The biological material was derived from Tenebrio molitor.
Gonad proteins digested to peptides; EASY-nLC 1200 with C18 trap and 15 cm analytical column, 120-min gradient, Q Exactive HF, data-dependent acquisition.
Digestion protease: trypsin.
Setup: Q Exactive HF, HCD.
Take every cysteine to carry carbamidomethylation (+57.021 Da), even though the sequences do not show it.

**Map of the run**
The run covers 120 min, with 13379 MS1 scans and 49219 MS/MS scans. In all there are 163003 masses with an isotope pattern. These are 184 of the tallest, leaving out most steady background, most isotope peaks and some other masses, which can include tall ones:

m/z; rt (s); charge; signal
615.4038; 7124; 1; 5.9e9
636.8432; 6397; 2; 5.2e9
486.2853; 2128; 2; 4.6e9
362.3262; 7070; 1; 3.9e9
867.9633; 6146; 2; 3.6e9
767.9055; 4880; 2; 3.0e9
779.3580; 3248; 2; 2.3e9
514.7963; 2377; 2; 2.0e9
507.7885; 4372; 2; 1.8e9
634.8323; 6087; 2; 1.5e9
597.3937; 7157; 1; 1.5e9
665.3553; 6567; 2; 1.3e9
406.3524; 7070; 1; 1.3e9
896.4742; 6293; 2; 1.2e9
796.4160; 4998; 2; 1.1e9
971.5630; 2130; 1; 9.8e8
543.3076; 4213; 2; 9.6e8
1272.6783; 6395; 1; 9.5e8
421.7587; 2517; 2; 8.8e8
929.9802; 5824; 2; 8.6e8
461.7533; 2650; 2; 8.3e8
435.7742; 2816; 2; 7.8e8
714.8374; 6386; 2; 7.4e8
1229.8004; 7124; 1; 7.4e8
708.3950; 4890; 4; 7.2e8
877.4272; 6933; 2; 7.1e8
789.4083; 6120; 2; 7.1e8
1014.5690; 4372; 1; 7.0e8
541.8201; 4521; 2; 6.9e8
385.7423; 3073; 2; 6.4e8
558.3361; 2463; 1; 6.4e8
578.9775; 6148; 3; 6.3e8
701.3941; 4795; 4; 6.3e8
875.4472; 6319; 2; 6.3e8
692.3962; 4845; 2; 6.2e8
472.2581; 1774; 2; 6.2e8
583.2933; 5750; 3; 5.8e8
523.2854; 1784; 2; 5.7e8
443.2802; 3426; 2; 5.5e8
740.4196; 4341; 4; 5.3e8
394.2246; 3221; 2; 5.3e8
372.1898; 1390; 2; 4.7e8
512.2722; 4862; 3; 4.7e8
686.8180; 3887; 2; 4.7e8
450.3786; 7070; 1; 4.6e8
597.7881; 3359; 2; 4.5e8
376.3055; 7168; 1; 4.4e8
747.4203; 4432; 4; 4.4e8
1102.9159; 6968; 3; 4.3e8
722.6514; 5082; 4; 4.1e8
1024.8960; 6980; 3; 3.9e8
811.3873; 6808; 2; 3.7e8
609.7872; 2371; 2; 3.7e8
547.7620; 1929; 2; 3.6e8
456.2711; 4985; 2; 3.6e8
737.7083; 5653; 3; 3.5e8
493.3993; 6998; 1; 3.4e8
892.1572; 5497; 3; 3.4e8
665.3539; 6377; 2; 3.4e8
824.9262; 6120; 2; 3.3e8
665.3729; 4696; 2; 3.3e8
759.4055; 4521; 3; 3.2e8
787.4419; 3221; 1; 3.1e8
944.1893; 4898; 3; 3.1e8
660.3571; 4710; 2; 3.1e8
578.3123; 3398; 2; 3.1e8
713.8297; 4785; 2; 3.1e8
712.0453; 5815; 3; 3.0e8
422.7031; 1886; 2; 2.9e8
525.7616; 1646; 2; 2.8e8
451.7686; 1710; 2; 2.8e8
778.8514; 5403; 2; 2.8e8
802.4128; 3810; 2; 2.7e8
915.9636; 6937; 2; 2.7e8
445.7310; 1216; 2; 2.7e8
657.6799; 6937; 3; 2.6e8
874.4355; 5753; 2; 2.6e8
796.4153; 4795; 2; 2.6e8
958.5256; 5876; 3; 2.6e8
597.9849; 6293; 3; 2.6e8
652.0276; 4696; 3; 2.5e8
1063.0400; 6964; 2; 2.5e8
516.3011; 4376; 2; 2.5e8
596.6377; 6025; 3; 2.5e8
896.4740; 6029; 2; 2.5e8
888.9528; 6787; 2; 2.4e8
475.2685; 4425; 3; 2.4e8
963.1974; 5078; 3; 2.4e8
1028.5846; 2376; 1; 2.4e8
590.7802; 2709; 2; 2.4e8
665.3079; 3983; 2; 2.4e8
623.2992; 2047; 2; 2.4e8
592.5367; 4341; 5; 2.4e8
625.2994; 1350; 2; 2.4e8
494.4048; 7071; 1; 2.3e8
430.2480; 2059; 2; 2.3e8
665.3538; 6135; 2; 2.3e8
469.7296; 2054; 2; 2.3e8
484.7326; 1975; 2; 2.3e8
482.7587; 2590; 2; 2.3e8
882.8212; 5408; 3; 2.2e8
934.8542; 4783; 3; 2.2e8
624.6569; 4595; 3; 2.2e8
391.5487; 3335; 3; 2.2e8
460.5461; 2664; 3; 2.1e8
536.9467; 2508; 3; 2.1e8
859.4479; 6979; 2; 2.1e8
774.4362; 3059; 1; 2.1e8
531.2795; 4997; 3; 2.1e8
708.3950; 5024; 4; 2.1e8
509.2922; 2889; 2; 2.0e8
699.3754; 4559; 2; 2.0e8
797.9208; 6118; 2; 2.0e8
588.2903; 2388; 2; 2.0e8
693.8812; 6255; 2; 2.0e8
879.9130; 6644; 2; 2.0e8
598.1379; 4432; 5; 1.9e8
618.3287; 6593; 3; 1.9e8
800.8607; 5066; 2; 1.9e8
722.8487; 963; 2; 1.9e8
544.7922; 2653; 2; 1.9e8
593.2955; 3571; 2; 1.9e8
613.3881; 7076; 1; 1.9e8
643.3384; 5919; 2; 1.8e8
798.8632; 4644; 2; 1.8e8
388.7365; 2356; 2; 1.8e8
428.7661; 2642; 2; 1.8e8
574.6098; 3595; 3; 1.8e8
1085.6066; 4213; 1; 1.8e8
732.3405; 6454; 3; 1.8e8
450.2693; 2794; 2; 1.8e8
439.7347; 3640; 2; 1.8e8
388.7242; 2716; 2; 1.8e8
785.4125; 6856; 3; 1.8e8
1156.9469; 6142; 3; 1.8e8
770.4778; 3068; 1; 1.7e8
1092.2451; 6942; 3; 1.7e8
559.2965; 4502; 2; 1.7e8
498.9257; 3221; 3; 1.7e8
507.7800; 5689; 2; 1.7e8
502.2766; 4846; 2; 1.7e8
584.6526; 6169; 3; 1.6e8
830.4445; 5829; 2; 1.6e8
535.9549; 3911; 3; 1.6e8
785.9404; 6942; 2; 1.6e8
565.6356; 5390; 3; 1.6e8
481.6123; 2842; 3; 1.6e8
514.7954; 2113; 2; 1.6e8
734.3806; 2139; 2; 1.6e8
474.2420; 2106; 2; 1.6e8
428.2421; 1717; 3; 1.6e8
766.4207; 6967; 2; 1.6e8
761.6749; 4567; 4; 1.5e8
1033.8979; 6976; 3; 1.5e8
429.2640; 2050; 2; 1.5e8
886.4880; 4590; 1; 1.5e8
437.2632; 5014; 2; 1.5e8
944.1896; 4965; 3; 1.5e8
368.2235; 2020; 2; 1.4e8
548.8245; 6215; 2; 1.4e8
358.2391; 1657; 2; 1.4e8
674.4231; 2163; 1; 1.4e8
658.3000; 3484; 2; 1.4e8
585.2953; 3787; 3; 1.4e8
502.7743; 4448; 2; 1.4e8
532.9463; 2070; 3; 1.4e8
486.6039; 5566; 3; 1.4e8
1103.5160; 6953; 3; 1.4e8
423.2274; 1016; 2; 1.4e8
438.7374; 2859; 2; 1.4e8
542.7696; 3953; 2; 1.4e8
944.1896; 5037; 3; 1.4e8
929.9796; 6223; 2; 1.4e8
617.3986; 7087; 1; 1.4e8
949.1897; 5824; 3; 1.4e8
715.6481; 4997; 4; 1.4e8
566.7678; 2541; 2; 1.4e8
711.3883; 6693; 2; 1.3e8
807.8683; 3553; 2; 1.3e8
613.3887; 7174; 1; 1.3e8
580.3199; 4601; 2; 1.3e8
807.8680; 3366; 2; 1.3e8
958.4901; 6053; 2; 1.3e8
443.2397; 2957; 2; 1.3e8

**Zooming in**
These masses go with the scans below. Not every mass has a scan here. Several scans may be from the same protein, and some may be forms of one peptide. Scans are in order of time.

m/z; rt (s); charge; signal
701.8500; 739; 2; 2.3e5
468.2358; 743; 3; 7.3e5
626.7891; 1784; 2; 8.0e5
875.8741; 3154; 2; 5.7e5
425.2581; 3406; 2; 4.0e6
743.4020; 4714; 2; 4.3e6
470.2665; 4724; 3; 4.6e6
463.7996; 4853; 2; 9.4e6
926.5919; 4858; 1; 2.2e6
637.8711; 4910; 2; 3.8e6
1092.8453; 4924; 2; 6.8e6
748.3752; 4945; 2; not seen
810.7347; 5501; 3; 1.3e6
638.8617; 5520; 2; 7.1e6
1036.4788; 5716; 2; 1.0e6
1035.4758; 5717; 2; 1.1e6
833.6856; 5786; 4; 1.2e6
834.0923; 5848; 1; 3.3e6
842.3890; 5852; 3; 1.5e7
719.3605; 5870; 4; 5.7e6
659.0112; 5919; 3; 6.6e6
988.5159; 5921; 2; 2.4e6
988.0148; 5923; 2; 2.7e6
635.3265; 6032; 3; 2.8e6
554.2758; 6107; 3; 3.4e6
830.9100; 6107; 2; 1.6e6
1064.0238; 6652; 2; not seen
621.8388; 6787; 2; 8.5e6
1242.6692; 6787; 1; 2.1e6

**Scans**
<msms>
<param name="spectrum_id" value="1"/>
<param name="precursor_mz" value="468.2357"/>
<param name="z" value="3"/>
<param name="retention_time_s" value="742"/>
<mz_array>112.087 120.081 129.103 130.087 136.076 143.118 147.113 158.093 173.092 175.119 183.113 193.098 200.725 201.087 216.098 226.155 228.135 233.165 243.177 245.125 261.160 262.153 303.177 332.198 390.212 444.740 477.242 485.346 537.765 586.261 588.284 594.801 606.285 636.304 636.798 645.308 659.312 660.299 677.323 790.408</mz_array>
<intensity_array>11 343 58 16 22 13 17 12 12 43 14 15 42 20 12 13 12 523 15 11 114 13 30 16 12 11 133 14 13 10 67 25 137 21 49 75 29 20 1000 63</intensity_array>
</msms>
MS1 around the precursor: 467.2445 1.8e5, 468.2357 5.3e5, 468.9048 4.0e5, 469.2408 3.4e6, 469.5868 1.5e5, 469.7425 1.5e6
Explained peaks: y(1) +R = 175.119 | y(2) +Q = 303.177 | y(8)++ = 537.765 | y(9)++ +T = 588.284 | y(10)++ +N = 645.308 | b(2) +LN = 228.135 | y(1)-NH3 = 158.093 | y(10)-H2O++ = 636.304 | y(10)-NH3++ = 636.798 | b(8)-H2O++ = 477.242 | b(10)-NH3++ = 606.285 | immonium R-NH3 = 112.087
Peptide: LNTVREEEEQR (0.99)

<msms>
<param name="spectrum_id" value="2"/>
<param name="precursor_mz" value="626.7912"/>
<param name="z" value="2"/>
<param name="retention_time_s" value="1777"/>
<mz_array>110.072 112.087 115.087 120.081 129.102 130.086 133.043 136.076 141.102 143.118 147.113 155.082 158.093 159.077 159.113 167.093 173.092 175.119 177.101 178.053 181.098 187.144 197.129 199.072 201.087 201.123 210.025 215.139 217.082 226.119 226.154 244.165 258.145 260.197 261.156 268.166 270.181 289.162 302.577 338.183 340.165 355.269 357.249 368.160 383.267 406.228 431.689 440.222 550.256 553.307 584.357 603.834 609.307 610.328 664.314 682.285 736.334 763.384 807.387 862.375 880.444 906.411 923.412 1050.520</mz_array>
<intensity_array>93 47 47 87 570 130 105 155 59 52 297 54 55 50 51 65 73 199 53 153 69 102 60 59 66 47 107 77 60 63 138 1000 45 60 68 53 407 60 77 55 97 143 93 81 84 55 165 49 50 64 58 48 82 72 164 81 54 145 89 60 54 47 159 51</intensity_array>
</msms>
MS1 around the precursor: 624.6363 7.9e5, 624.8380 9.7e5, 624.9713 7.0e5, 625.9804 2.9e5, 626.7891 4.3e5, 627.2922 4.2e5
Explained peaks: y(1) +K = 147.113 | y(4) +TSA = 406.228 | y(6) +EE = 664.314 | y(7) +V = 763.384 | y(8) +C = 923.412 | b(2) +ES = 217.082 | y(1)-H2O = 129.102 | y(1)-NH3 = 130.086 | y(2)-NH3 = 201.123 | b(2)-H2O = 199.072 | immonium C(cam) = 133.043
Peptide: ESICVEETSAK (0.99)

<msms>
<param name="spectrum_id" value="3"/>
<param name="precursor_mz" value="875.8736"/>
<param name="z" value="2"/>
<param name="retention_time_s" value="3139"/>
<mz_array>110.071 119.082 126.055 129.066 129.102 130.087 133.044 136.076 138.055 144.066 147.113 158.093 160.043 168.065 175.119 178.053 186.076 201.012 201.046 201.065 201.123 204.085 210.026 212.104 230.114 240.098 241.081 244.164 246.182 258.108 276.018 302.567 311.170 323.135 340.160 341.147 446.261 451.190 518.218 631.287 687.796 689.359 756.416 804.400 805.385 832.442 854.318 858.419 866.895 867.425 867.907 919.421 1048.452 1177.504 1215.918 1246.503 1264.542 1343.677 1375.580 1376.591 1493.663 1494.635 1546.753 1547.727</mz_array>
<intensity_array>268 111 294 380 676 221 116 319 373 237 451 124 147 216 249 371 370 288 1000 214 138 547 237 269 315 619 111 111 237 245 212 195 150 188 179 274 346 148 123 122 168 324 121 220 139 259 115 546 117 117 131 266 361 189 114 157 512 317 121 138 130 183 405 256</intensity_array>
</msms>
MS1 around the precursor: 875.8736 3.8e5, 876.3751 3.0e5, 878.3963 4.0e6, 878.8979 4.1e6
Explained peaks: y(1) +K = 147.113 | y(2) +V = 246.182 | y(4) +AE = 446.261 | y(6) +GW = 689.359 | y(7) +D = 804.400 | y(8) +D = 919.421 | y(9) +E = 1048.452 | y(10) +E = 1177.504 | y(11) +S = 1264.542 | y(13) +TQ = 1493.663 | b(2) +EQ = 258.108 | y(1)-H2O = 129.102 | y(1)-NH3 = 130.087 | y(11)-H2O = 1246.503 | y(12)-NH3 = 1375.580 | y(12)-H2O++ = 687.796 | b(2)-H2O = 240.098 | b(2)-NH3 = 241.081 | b(3)-H2O = 341.147 | a(2) = 230.114 | y(12)-NH3 iso1 = 1376.591
Peptide: EQTQSEEDDGWAEVK (0.99)

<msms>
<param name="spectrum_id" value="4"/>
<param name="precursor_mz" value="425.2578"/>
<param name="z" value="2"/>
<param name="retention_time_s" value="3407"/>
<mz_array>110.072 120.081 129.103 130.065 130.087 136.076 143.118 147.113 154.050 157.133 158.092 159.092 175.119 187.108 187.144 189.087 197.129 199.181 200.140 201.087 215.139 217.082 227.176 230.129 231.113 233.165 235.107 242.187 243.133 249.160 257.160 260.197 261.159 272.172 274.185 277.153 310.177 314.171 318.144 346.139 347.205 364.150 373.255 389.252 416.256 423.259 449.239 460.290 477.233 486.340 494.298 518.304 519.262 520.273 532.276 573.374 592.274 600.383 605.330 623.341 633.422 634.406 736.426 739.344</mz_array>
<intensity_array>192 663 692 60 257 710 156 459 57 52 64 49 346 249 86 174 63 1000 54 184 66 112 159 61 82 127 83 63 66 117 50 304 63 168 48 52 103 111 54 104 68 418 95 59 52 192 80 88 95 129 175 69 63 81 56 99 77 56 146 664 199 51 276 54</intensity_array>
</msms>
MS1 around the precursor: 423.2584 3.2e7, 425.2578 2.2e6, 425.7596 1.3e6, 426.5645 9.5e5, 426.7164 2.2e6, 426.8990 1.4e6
Explained peaks: y(1) +K = 147.113 | y(2) +L = 260.197 | y(4) +FS = 494.298 | y(5) +E = 623.341 | y(6) +I = 736.426 | b(2) +II = 227.176 | y(1)-H2O = 129.103 | y(1)-NH3 = 130.087 | y(2)-H2O = 242.187 | y(5)-H2O = 605.330 | a(2) = 199.181 | precursor-H2O++ = 416.256 | internal EFS-H2O = 346.139 | internal EFS = 364.150 | internal IEFS = 477.233 | immonium F = 120.081
Peptide: IIEFSLK (0.55); else ILAEYLK (0.25)
The fragments do not clearly separate these candidates.

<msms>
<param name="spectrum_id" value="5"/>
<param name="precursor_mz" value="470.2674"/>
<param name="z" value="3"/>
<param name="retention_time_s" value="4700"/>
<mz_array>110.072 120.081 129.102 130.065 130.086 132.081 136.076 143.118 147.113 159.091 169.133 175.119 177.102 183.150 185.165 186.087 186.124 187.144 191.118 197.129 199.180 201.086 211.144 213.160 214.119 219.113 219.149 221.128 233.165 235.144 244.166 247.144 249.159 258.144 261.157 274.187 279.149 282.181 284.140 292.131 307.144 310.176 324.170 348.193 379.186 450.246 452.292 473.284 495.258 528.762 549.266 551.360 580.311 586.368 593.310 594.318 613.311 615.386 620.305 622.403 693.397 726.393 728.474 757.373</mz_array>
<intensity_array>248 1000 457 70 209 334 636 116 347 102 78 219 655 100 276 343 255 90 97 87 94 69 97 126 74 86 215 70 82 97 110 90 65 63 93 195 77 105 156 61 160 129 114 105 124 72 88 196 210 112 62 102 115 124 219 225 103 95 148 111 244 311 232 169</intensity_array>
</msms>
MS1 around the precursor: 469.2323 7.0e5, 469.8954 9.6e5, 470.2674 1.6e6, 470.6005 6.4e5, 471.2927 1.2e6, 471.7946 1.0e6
Explained peaks: y(1) +K = 147.113 | y(2) +N = 261.157 | y(3) +S = 348.193 | y(4) +F = 495.258 | y(5) +V = 594.318 | b(2) +EK = 258.144 | y(1)-H2O = 129.102 | y(1)-NH3 = 130.086 | internal PLA = 282.181 | immonium F = 120.081 | immonium Y = 136.076
Peptide: EKPLALYVFSNK (0.70)

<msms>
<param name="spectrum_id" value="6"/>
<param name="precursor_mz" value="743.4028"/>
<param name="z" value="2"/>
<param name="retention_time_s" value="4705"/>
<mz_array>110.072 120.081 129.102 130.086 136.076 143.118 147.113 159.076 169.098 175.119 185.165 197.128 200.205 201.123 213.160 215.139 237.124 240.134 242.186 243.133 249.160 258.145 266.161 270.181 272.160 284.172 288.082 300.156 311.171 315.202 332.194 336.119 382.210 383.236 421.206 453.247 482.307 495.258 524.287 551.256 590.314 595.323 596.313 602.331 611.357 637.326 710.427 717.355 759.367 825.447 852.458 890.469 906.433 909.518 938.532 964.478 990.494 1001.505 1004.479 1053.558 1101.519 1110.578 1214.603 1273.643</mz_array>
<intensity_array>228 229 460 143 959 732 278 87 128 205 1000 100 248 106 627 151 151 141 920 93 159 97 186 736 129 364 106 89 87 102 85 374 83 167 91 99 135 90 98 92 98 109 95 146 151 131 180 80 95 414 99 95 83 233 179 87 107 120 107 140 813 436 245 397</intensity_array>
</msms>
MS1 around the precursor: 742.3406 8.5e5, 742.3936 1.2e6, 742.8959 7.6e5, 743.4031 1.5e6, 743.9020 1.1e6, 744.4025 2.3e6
Explained peaks: none
Peptide: no confident match

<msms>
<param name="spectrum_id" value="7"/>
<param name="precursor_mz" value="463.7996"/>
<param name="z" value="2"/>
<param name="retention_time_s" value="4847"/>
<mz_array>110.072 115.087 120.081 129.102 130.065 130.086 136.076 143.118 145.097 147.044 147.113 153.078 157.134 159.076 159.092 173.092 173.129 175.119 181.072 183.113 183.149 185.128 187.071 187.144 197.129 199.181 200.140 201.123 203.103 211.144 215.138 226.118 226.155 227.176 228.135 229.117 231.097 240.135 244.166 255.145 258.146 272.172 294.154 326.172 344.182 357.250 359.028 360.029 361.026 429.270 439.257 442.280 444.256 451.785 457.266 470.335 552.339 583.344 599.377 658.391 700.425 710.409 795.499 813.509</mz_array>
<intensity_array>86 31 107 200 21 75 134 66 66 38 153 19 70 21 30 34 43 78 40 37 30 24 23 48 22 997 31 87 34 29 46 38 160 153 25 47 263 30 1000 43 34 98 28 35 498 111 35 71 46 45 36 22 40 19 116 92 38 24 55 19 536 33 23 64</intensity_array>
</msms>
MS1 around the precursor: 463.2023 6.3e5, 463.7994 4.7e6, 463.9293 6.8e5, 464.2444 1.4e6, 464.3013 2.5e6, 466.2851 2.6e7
Explained peaks: y(1) +K = 147.113 | y(2) +P = 244.166 | y(3) +L = 357.250 | y(4) +L = 470.335 | y(5) +E = 599.377 | y(6) +T = 700.425 | y(7) +I = 813.509 | b(2) +LI = 227.176 | b(4) +TE = 457.266 | y(1)-H2O = 129.102 | y(1)-NH3 = 130.086 | y(2)-H2O = 226.155 | y(7)-H2O = 795.499 | b(4)-H2O = 439.257 | b(5)-H2O = 552.339 | a(2) = 199.181 | a(4) = 429.270 | internal LP-CO = 183.149 | internal IT-CO = 187.144 | internal IT-H2O = 197.129 | internal TE-CO = 203.103 | internal LP = 211.144 | internal IT = 215.138 | internal TE = 231.097 | internal ITE-H2O = 326.172 | internal ITE = 344.182
Peptide: LITELLPK (0.99)

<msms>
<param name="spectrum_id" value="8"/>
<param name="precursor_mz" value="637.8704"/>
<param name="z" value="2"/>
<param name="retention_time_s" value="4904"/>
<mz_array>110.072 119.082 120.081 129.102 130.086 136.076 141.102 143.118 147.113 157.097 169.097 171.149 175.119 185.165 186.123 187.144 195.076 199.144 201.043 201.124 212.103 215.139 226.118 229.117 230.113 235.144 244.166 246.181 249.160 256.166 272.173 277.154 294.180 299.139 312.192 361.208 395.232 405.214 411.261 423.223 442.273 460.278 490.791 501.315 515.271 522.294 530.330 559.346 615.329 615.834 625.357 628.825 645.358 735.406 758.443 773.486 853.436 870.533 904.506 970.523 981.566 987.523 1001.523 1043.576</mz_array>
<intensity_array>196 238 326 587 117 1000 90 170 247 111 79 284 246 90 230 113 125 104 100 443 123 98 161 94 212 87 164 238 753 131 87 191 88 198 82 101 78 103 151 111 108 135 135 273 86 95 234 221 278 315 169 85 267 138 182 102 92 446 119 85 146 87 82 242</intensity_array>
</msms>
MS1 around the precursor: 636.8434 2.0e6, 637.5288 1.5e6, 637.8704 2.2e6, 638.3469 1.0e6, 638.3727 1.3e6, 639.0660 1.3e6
Explained peaks: y(1) +K = 147.113 | y(2) +V = 246.181 | y(3) +D = 361.208 | y(4) +V = 460.278 | y(5) +V = 559.346 | y(7) +TI = 773.486 | y(8) +P = 870.533 | b(2) +YI = 277.154 | b(3) +Q = 405.214 | y(1)-H2O = 129.102 | y(1)-NH3 = 130.086 | y(9)-NH3 = 981.566 | y(9)-H2O++ = 490.791 | a(2) = 249.160 | internal PTI-H2O = 294.180 | internal PTI = 312.192 | internal PTIV = 411.261 | internal PTIVVD = 625.357 | immonium Y = 136.076
Peptide: YIQPTIVVDVK (0.99)

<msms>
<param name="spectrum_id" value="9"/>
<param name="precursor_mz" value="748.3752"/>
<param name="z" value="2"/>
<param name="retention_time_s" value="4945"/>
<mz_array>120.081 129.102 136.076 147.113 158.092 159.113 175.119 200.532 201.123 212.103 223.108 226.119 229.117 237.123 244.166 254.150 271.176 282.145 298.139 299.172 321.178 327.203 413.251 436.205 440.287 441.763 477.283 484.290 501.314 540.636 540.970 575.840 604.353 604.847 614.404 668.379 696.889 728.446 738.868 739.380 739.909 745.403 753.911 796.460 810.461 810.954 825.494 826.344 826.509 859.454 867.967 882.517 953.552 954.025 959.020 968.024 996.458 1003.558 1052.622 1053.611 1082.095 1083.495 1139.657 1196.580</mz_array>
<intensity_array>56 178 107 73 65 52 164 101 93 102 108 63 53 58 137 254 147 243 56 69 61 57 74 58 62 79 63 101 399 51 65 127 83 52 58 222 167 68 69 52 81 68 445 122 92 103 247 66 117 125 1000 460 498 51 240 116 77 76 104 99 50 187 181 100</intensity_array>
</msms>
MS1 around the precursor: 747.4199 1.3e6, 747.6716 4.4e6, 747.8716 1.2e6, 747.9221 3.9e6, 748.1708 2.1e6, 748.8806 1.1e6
Explained peaks: y(1) +K = 147.113 | y(2) +P = 244.166 | y(4) +PV = 440.287 | b(6) = 826.344 | y(1)-H2O = 129.102 | a(2) = 223.108 | precursor-H2O++ = 738.868 | immonium F = 120.081 | immonium Y = 136.076
Peptide: SYQFWNTQPVPK via the M+1 peak (0.45)

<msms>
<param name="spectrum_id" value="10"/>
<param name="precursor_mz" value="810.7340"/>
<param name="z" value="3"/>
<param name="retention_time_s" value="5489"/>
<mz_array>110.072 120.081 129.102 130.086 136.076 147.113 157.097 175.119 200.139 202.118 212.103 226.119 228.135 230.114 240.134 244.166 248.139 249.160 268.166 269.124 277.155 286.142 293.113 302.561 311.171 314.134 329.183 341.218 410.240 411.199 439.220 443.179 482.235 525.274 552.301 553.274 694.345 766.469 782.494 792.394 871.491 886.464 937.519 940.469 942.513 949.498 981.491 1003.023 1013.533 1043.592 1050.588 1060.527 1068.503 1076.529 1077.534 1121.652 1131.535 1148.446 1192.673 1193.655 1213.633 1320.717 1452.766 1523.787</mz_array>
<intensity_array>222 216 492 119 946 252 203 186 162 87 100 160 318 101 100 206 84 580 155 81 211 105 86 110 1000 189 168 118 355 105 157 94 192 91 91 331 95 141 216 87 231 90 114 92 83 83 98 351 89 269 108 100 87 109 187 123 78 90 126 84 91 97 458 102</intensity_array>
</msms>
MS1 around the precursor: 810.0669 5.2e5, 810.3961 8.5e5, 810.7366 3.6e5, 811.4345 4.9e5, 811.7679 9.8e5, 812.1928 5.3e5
Explained peaks: y(1) +K = 147.113 | y(2) +P = 244.166 | y(8) = 937.519 | y(9) +L = 1050.588 | y(10) +A = 1121.652 | y(11) +A = 1192.673 | y(12) +Q = 1320.717 | y(19)++ = 1076.529 | b(2) +LY = 277.155 | y(1)-H2O = 129.102 | y(1)-NH3 = 130.086 | a(2) = 249.160 | immonium H = 110.072 | immonium Y = 136.076
Peptide: LYEENCDAIQAALAEDLHKPK via the M+2 peak (0.90)

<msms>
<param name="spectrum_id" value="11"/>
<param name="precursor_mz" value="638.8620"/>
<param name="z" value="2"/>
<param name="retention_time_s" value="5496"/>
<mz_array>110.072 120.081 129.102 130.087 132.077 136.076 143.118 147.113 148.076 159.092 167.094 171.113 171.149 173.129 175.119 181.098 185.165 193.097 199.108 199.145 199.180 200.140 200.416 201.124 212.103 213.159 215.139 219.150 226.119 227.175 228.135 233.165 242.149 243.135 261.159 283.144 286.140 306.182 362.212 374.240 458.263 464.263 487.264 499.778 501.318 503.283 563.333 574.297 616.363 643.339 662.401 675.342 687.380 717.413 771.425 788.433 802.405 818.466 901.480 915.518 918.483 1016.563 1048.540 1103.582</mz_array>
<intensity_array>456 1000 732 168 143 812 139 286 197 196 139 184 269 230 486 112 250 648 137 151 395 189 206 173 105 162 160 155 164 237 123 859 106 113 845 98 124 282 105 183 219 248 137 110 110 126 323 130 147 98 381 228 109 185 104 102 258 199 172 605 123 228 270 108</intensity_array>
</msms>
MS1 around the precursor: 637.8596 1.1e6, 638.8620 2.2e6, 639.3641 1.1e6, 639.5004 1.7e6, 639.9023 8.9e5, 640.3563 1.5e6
Explained peaks: y(1) +K = 147.113 | y(4) +LGG = 374.240 | y(5) +E = 503.283 | y(6) +L = 616.363 | y(7) +T = 717.413 | y(8) +T = 818.466 | y(9) +P = 915.518 | y(9)++ = 458.263 | b(2) +FL = 261.159 | b(3) +T = 362.212 | b(9) = 1016.563 | y(1)-H2O = 129.102 | y(1)-NH3 = 130.087 | y(10)-H2O++ = 499.778 | b(6)-H2O = 643.339 | a(2) = 233.165 | internal LGG = 228.135 | immonium F = 120.081
Peptide: FLTPTTLELGGK (0.99)

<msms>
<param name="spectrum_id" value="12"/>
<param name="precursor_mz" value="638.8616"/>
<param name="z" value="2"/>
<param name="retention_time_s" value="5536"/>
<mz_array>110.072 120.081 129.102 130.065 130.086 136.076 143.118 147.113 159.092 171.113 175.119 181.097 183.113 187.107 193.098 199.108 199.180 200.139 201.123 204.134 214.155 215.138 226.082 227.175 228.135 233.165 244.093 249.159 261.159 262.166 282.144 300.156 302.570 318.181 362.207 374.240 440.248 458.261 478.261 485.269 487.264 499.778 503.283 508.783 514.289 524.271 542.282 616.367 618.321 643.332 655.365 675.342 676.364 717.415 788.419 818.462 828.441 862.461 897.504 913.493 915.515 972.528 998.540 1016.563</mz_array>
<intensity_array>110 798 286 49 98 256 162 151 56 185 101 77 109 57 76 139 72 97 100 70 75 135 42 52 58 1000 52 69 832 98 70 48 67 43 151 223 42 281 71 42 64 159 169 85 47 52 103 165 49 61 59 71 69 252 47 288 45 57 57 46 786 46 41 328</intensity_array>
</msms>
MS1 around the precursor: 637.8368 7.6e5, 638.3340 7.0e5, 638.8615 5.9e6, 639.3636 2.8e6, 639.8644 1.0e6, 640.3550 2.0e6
The same precursor as scan 11. Recurring here: scan 11's y(1), y(4), y(5), y(6), y(7), y(8), y(9) and y(9)++.
Explained peaks: y(1) +K = 147.113 | y(2) +G = 204.134 | y(4) +LG = 374.240 | y(5) +E = 503.283 | y(6) +L = 616.367 | y(7) +T = 717.415 | y(8) +T = 818.462 | y(9) +P = 915.515 | y(9)++ = 458.261 | y(10)++ +T = 508.783 | b(2) +FL = 261.159 | b(3) +T = 362.207 | b(9) = 1016.563 | y(1)-H2O = 129.102 | y(1)-NH3 = 130.086 | y(2)-NH3 = 187.107 | y(5)-H2O = 485.269 | y(9)-H2O = 897.504 | y(10)-H2O++ = 499.778 | a(2) = 233.165 | internal LG-CO = 143.118 | internal LG = 171.113 | internal TP-H2O = 181.097 | internal TP = 199.108 | internal LT = 215.138 | internal LGG = 228.135 | internal TPT-H2O = 282.144 | internal TPT = 300.156 | internal PTTLE = 542.282 | internal PTTLEL = 655.365 | immonium F = 120.081
Peptide: FLTPTTLELGGK (0.99)

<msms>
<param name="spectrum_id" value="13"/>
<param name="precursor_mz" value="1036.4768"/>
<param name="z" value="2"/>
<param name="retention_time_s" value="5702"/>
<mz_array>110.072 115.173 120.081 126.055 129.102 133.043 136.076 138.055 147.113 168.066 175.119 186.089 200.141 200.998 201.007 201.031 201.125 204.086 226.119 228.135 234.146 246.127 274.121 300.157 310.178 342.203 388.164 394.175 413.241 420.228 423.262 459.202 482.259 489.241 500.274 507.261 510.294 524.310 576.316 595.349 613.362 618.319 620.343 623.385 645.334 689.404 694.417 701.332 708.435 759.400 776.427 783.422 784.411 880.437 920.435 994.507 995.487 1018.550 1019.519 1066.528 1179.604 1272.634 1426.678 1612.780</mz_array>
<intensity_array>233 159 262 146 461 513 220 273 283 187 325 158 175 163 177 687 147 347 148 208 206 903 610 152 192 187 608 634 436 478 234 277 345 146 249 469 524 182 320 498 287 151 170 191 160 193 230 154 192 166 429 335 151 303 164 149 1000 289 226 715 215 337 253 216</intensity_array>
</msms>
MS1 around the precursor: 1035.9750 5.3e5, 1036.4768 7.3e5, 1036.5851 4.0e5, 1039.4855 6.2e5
Explained peaks: y(1) +K = 147.113 | y(2) +S = 234.146 | y(3) +C = 394.175 | y(4) +L = 507.261 | y(5) +L = 620.343 | y(6) +Y = 783.422 | y(8) +PD = 995.487 | y(9) +A = 1066.528 | y(10) +I = 1179.604 | y(12) +SC = 1426.678 | b(2) +CI = 274.121 | b(3) +N = 388.164 | b(4) +A = 459.202 | y(1)-H2O = 129.102 | y(4)-H2O = 489.241 | y(7)-H2O = 880.437 | a(1) = 133.043 | a(2) = 246.127 | internal NA = 186.089 | internal IN-CO = 200.141 | internal IN = 228.135 | immonium Y = 136.076
Peptide: CINAGQSCIAPDYLLCSK via the M+2 peak (0.98)

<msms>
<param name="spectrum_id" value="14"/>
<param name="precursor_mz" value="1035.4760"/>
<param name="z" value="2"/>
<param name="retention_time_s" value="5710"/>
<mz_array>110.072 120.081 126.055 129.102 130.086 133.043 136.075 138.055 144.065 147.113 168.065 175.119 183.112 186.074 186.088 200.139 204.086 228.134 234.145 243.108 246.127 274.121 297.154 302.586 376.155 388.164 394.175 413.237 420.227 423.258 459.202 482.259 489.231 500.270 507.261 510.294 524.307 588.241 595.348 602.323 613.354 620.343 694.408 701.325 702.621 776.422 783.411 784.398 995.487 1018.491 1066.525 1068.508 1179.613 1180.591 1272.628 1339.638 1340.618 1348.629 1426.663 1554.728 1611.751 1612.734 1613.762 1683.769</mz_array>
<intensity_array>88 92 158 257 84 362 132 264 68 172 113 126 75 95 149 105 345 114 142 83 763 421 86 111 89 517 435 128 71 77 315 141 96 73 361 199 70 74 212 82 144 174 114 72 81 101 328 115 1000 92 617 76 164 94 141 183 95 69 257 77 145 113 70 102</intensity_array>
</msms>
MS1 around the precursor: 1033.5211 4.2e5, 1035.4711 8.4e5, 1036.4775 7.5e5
Explained peaks: y(1) +K = 147.113 | y(2) +S = 234.145 | y(3) +C = 394.175 | y(4) +L = 507.261 | y(5) +L = 620.343 | y(6) +Y = 783.411 | y(8) +PD = 995.487 | y(9) +A = 1066.525 | y(10) +I = 1179.613 | y(11) +C = 1339.638 | y(12) +S = 1426.663 | y(13) +Q = 1554.728 | y(14) +G = 1611.751 | b(2) +CI = 274.121 | b(3) +N = 388.164 | b(4) +A = 459.202 | y(1)-H2O = 129.102 | y(1)-NH3 = 130.086 | a(1) = 133.043 | a(2) = 246.127 | internal NA = 186.088 | internal IN-CO = 200.139 | internal IN = 228.134 | internal NAG = 243.108 | internal PDYL = 489.231 | immonium Y = 136.075
Peptide: CINAGQSCIAPDYLLCSK (0.99)

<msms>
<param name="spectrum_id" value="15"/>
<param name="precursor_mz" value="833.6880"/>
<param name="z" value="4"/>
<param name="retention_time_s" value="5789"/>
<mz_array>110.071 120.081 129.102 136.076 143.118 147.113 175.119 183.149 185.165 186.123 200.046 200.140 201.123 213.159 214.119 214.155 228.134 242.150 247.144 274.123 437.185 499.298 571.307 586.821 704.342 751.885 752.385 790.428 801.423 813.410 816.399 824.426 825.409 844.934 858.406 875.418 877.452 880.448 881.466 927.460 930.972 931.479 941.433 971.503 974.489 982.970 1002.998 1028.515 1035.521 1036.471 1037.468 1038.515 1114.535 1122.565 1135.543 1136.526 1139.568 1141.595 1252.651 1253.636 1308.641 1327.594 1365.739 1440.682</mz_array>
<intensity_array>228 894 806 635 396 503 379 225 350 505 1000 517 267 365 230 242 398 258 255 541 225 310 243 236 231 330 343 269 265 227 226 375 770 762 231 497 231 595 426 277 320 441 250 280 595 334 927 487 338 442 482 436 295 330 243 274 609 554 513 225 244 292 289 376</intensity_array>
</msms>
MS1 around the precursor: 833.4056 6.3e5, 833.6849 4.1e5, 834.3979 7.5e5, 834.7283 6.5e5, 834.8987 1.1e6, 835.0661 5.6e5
Explained peaks: y(1) +R = 175.119 | y(10)++ = 586.821 | y(13)++ +TND = 751.885 | y(14)++ +V = 801.423 | y(15)++ +S = 844.934 | y(16)++ +A = 880.448 | y(17)++ +T = 930.972 | y(18)++ +S = 974.489 | y(19)++ +G = 1002.998 | y(20)++ +A = 1038.515 | y(24)++ = 1253.636 | b(2) +IS = 201.123 | b(9) = 824.426 | b(10) +F = 971.503 | b(12) +LG = 1141.595 | b(12)++ = 571.307 | internal GLA = 242.150 | immonium H = 110.071 | immonium F = 120.081 | y(13)++ iso1 = 752.385 | y(17)++ iso1 = 931.479
Peptide: ISGASSHAIFLGLAGSTASVTNDDSTVQTRPLR via the M+2 peak (0.90)

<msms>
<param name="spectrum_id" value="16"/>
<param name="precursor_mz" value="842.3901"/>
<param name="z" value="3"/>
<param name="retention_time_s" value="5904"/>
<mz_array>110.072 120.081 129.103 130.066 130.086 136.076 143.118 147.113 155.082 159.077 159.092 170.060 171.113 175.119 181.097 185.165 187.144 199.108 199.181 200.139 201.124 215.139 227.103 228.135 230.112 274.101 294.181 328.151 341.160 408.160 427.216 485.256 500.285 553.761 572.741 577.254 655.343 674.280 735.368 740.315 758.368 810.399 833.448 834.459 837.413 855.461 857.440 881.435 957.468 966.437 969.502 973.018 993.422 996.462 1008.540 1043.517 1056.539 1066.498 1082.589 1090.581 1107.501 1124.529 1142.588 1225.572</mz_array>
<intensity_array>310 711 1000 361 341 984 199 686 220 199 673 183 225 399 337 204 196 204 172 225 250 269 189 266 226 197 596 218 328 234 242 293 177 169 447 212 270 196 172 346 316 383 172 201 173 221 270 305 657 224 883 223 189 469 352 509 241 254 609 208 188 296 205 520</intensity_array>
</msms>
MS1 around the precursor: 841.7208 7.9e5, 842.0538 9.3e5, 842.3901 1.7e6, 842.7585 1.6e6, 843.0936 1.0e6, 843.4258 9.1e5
Explained peaks: none
Peptide: unidentified

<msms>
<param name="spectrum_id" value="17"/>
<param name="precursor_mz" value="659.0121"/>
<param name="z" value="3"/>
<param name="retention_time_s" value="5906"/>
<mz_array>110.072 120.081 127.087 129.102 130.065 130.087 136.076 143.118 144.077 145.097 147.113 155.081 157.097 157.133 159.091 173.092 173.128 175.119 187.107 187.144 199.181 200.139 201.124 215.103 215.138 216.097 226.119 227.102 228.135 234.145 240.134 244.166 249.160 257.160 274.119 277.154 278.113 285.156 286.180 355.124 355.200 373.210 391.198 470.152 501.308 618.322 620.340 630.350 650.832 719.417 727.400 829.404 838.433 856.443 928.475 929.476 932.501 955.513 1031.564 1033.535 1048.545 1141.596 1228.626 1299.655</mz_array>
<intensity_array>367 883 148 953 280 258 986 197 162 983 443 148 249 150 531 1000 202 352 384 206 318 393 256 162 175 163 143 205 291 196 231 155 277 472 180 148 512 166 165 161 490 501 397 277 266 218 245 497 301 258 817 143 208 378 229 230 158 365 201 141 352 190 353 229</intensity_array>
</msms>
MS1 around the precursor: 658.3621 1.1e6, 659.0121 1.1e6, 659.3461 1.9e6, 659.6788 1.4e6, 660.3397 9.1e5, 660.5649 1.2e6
Explained peaks: y(1) +K = 147.113 | y(3) +PE = 373.210 | y(3)++ = 187.107 | y(4) +K = 501.308 | y(5) +E = 630.350 | y(6) +P = 727.400 | y(7) +E = 856.443 | y(8) +V = 955.513 | y(9) +W = 1141.596 | y(10) +S = 1228.626 | y(11) +A = 1299.655 | b(2) +TA = 173.092 | b(3) +I = 286.180 | y(1)-H2O = 129.102 | y(1)-NH3 = 130.087 | y(3)-H2O = 355.200 | y(7)-H2O = 838.433 | y(16)-H2O++ = 928.475 | b(2)-H2O = 155.081 | a(2) = 145.097 | internal NL-CO = 200.139 | internal EP = 227.102 | internal NL = 228.135 | internal IY-CO = 249.160 | internal SW = 274.119 | internal IY = 277.154 | internal YN = 278.113 | internal IYN = 391.198 | immonium Y = 136.076 | immonium W = 159.091
Peptide: TAIYNLASWVEPEKPEK (0.99)

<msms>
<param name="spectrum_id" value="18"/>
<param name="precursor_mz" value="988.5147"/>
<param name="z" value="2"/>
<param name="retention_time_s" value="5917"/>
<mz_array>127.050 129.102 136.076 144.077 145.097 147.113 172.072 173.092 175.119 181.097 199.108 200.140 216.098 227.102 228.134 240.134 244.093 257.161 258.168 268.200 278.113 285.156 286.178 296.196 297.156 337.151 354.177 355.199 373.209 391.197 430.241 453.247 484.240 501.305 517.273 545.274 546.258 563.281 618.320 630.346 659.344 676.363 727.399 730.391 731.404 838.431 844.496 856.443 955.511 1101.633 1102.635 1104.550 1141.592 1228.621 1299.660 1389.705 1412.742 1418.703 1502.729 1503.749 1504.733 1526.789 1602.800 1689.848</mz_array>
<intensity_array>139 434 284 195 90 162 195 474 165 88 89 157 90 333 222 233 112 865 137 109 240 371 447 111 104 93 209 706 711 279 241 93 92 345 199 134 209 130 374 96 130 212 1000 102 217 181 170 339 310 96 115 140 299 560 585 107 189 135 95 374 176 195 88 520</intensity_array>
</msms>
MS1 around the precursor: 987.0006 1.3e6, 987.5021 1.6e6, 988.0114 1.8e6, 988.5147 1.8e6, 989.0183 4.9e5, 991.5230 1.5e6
Explained peaks: y(1) +K = 147.113 | y(3) +PE = 373.209 | y(4) +K = 501.305 | y(5) +E = 630.346 | y(6) +P = 727.399 | y(7) +E = 856.443 | y(8) +V = 955.511 | y(9) +W = 1141.592 | y(10) +S = 1228.621 | y(11) +A = 1299.660 | y(12) +L = 1412.742 | y(13) +N = 1526.789 | y(14) +Y = 1689.848 | b(2) +TA = 173.092 | b(3) +I = 286.178 | b(5) +YN = 563.281 | b(6) +L = 676.363 | y(1)-H2O = 129.102 | y(3)-H2O = 355.199 | y(7)-H2O = 838.431 | b(5)-H2O = 545.274 | b(5)-NH3 = 546.258 | b(6)-NH3 = 659.344 | a(2) = 145.097 | internal EP-CO = 199.108 | internal NL-CO = 200.140 | internal EP = 227.102 | internal NL = 228.134 | internal YN = 278.113 | internal IYN = 391.197 | internal EPEK = 484.240 | immonium Y = 136.076
Peptide: TAIYNLASWVEPEKPEK via the M+1 peak (0.99)

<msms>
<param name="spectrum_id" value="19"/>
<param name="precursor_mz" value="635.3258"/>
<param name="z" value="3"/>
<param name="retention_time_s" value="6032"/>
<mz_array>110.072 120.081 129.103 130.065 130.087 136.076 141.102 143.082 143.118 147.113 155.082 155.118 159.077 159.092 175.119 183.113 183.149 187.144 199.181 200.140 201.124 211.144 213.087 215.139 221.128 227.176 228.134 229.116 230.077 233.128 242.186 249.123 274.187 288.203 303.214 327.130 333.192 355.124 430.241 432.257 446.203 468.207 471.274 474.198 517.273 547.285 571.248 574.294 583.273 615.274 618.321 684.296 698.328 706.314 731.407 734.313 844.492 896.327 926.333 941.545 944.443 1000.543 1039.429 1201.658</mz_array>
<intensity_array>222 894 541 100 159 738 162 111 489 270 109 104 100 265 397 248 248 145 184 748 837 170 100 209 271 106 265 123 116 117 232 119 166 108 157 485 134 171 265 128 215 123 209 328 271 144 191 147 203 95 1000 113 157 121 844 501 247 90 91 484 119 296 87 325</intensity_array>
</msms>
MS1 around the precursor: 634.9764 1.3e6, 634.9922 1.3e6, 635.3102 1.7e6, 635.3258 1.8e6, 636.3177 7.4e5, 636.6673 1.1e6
Explained peaks: none
Peptide: no confident match

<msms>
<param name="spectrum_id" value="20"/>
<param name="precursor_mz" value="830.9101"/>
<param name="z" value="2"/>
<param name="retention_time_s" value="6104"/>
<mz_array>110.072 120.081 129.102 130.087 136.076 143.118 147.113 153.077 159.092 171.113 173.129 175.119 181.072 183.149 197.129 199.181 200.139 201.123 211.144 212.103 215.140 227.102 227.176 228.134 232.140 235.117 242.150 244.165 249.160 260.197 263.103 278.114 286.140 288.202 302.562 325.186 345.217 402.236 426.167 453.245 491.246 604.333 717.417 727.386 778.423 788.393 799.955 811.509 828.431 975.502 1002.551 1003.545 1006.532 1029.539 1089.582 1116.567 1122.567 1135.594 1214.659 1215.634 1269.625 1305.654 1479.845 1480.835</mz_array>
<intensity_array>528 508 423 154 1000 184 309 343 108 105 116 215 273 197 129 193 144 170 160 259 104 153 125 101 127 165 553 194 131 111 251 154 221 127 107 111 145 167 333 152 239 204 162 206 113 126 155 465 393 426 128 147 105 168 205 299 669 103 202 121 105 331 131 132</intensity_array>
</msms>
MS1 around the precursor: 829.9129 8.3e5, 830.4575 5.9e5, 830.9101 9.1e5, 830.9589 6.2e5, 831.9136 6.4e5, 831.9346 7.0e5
Explained peaks: y(1) +R = 175.119 | y(2) +G = 232.140 | y(7) = 727.386 | y(8) +T = 828.431 | y(9) +F = 975.502 | y(10) +F = 1122.567 | b(2) +FD = 263.103 | b(3) +Y = 426.167 | immonium H = 110.072 | immonium F = 120.081 | immonium Y = 136.076
Peptide: FDYIFFTGSTHIGR (0.99)

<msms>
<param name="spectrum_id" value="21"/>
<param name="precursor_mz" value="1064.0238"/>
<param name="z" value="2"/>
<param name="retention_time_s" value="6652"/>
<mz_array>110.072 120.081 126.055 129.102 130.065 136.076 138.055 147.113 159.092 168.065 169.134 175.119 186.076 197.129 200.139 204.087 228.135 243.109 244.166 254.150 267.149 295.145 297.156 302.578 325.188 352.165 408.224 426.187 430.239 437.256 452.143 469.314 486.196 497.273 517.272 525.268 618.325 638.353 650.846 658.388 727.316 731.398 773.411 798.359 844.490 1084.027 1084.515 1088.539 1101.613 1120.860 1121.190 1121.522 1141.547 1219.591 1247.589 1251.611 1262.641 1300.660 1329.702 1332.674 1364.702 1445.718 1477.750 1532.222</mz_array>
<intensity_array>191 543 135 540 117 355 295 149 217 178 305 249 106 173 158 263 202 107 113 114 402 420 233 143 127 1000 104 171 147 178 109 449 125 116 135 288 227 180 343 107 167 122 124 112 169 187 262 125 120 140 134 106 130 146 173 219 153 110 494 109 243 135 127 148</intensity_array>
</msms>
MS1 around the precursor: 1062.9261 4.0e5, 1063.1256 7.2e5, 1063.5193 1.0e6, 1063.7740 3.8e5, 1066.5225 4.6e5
Explained peaks: y(1) +K = 147.113 | y(7) = 658.388 | y(8) +D = 773.411 | y(11) +DSI = 1088.539 | y(12) +Y = 1251.611 | y(13) +L = 1364.702 | b(5) = 486.196 | y(1)-H2O = 129.102 | immonium Y = 136.076
Peptide: GDNQAYILYDSIDAAQAAVK via the M+1 peak (0.70)

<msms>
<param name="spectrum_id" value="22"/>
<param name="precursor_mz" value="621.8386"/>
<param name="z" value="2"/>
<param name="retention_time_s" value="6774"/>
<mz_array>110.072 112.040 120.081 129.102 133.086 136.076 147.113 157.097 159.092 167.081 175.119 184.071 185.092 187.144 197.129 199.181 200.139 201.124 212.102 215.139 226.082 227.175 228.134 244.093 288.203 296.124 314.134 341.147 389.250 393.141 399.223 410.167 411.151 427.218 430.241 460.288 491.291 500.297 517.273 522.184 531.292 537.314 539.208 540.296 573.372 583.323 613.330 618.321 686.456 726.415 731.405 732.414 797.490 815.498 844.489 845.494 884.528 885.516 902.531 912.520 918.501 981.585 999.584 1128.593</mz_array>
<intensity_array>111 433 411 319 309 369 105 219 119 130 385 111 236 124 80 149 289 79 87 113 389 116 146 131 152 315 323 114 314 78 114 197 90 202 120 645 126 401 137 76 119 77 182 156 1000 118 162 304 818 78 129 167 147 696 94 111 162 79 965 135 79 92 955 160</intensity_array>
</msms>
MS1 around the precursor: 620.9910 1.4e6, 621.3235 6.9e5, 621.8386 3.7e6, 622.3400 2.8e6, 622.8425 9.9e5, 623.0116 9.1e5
Explained peaks: y(1) +R = 175.119 | y(2) +L = 288.203 | y(3) +T = 389.250 | y(4) +A = 460.288 | y(5) +L = 573.372 | y(6) +I = 686.456 | y(7) +E = 815.498 | y(8) +S = 902.531 | y(9) +P = 999.584 | y(9)++ = 500.297 | b(2) +(ac)-SN = 244.093 | b(3) +P = 341.147 | y(7)-H2O = 797.490 | y(8)-H2O = 884.528 | y(9)-H2O++ = 491.291 | b(2)-H2O = 226.082 | b(4)-H2O = 410.167 | b(4)-NH3 = 411.151 | b(5)-H2O = 539.208 | precursor-NH3++ = 613.330 | internal PS-CO = 157.097 | internal PS-H2O = 167.081 | internal PS = 185.092 | internal TL-CO = 187.144 | internal TL-H2O = 197.129 | internal IL-CO = 199.181 | internal NP = 212.102 | internal TL = 215.139 | internal IL = 227.175 | internal PSE-H2O = 296.124 | internal PSE = 314.134 | internal PSEI = 427.218
Peptide: (ac)-SNPSEILATLR (0.99)

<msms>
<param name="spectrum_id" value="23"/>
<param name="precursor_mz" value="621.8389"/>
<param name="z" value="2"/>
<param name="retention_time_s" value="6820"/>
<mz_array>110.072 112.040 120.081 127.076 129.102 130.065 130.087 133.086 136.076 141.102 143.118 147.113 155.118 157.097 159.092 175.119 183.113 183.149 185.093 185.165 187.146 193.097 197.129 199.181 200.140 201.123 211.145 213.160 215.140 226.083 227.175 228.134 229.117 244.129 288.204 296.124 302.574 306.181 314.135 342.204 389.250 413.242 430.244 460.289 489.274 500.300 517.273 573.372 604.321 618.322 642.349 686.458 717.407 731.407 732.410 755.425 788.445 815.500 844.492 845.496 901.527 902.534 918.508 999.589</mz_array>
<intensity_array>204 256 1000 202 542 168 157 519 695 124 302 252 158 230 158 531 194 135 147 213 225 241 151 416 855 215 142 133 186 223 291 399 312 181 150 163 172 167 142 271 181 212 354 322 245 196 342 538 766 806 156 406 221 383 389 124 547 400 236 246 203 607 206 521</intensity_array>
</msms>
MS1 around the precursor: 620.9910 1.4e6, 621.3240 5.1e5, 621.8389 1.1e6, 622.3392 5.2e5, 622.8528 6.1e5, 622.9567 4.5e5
The same precursor as scan 22. The peaks in common include that scan's y(3), y(4), y(5), y(6), y(7), y(8), y(9) and y(9)++.
Explained peaks: y(1) +R = 175.119 | y(2) +L = 288.204 | y(3) +T = 389.250 | y(4) +A = 460.289 | y(5) +L = 573.372 | y(6) +I = 686.458 | y(7) +E = 815.500 | y(8) +S = 902.534 | y(9) +P = 999.589 | y(9)++ = 500.300 | b(2)-H2O = 226.083 | internal PSE-H2O = 296.124 | internal PSE = 314.135
Peptide: (ac)-SNPSEILATLR (0.99)
Looks chimeric with: NISVNDDGSILITSPTGR, 3+, precursor 620.32. Ions: b(2) = 228.134 | y(4) = 430.244 | y(5) = 517.273 | y(6) = 618.322 | y(7) = 731.407 | y(8) = 844.492

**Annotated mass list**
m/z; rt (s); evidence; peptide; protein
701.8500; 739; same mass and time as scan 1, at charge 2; LNTVREEEEQR; Eukaryotic translation initiation factor 3 subunit A (A0A8J6H747)
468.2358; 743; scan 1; LNTVREEEEQR; Eukaryotic translation initiation factor 3 subunit A (A0A8J6H747)
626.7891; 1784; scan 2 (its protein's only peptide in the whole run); ESICVEETSAK; UPF3 domain-containing protein (A0A8J6H845) (rests on one peptide)
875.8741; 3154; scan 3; EQTQSEEDDGWAEVK; Eukaryotic translation initiation factor 3 subunit A (A0A8J6H747)
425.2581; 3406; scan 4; IIEFSLK (uncertain); -
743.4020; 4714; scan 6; no label; -
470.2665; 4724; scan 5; EKPLALYVFSNK (uncertain); Aldehyde dehydrogenase (A0A8J6HGH9), if the peptide is right
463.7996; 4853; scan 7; LITELLPK; Aldehyde dehydrogenase (A0A8J6HGH9)
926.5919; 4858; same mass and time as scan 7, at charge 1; LITELLPK; Aldehyde dehydrogenase (A0A8J6HGH9)
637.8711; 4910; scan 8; YIQPTIVVDVK; Aldehyde dehydrogenase (A0A8J6HGH9)
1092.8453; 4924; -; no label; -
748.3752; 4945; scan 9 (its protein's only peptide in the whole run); SYQFWNTQPVPK via the M+1 peak (only a guess); Glycylpeptide N-tetradecanoyltransferase (A0A8J6HSB0), if the peptide is right (rests on one peptide)
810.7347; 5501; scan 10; LYEENCDAIQAALAEDLHKPK via the M+2 peak; Aldehyde dehydrogenase (A0A8J6HGH9)
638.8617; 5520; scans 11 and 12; FLTPTTLELGGK; Aldehyde dehydrogenase (A0A8J6HGH9)
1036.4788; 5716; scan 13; CINAGQSCIAPDYLLCSK via the M+2 peak; Aldehyde dehydrogenase (A0A8J6HGH9)
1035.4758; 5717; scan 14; CINAGQSCIAPDYLLCSK; Aldehyde dehydrogenase (A0A8J6HGH9)
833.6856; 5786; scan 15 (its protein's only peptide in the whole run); ISGASSHAIFLGLAGSTASVTNDDSTVQTRPLR via the M+2 peak; RNA-binding protein spenito (A0A8J6HHH7) (rests on one peptide)
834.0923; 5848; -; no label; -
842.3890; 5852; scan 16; no label; -
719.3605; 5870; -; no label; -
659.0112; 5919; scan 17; TAIYNLASWVEPEKPEK; Aldehyde dehydrogenase (A0A8J6HGH9)
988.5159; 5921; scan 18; TAIYNLASWVEPEKPEK via the M+1 peak; Aldehyde dehydrogenase (A0A8J6HGH9)
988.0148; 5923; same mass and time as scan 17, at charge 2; TAIYNLASWVEPEKPEK; Aldehyde dehydrogenase (A0A8J6HGH9)
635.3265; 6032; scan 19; no label; -
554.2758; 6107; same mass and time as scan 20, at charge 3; FDYIFFTGSTHIGR; Aldehyde dehydrogenase (A0A8J6HGH9)
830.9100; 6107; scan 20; FDYIFFTGSTHIGR; Aldehyde dehydrogenase (A0A8J6HGH9)
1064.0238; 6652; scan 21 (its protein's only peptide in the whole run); GDNQAYILYDSIDAAQAAVK via the M+1 peak (uncertain); RNA-binding protein spenito (A0A8J6HHH7), if the peptide is right (rests on one peptide)
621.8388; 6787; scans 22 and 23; (ac)-SNPSEILATLR; Aldehyde dehydrogenase (A0A8J6HGH9)
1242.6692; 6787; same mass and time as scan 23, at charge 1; (ac)-SNPSEILATLR; Aldehyde dehydrogenase (A0A8J6HGH9)

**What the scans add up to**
- Scans 1 and 3: 2 peptides of Eukaryotic translation initiation factor 3 subunit A (GEV33_013513, A0A8J6H747). These scans cover residues 1290-1300 and 1846-1860 of its 1862 residues.
- Scans 7, 8, 10, 11, 12, 13, 14, 17, 18, 20, 22 and 23: 8 peptides of Aldehyde dehydrogenase (GEV33_008503, A0A8J6HGH9). These scans cover residues 2-12, 36-56, 73-89, 149-156, 181-194, 203-214, 237-254 and 315-325 of its 500 residues. Scan 5 may belong here too.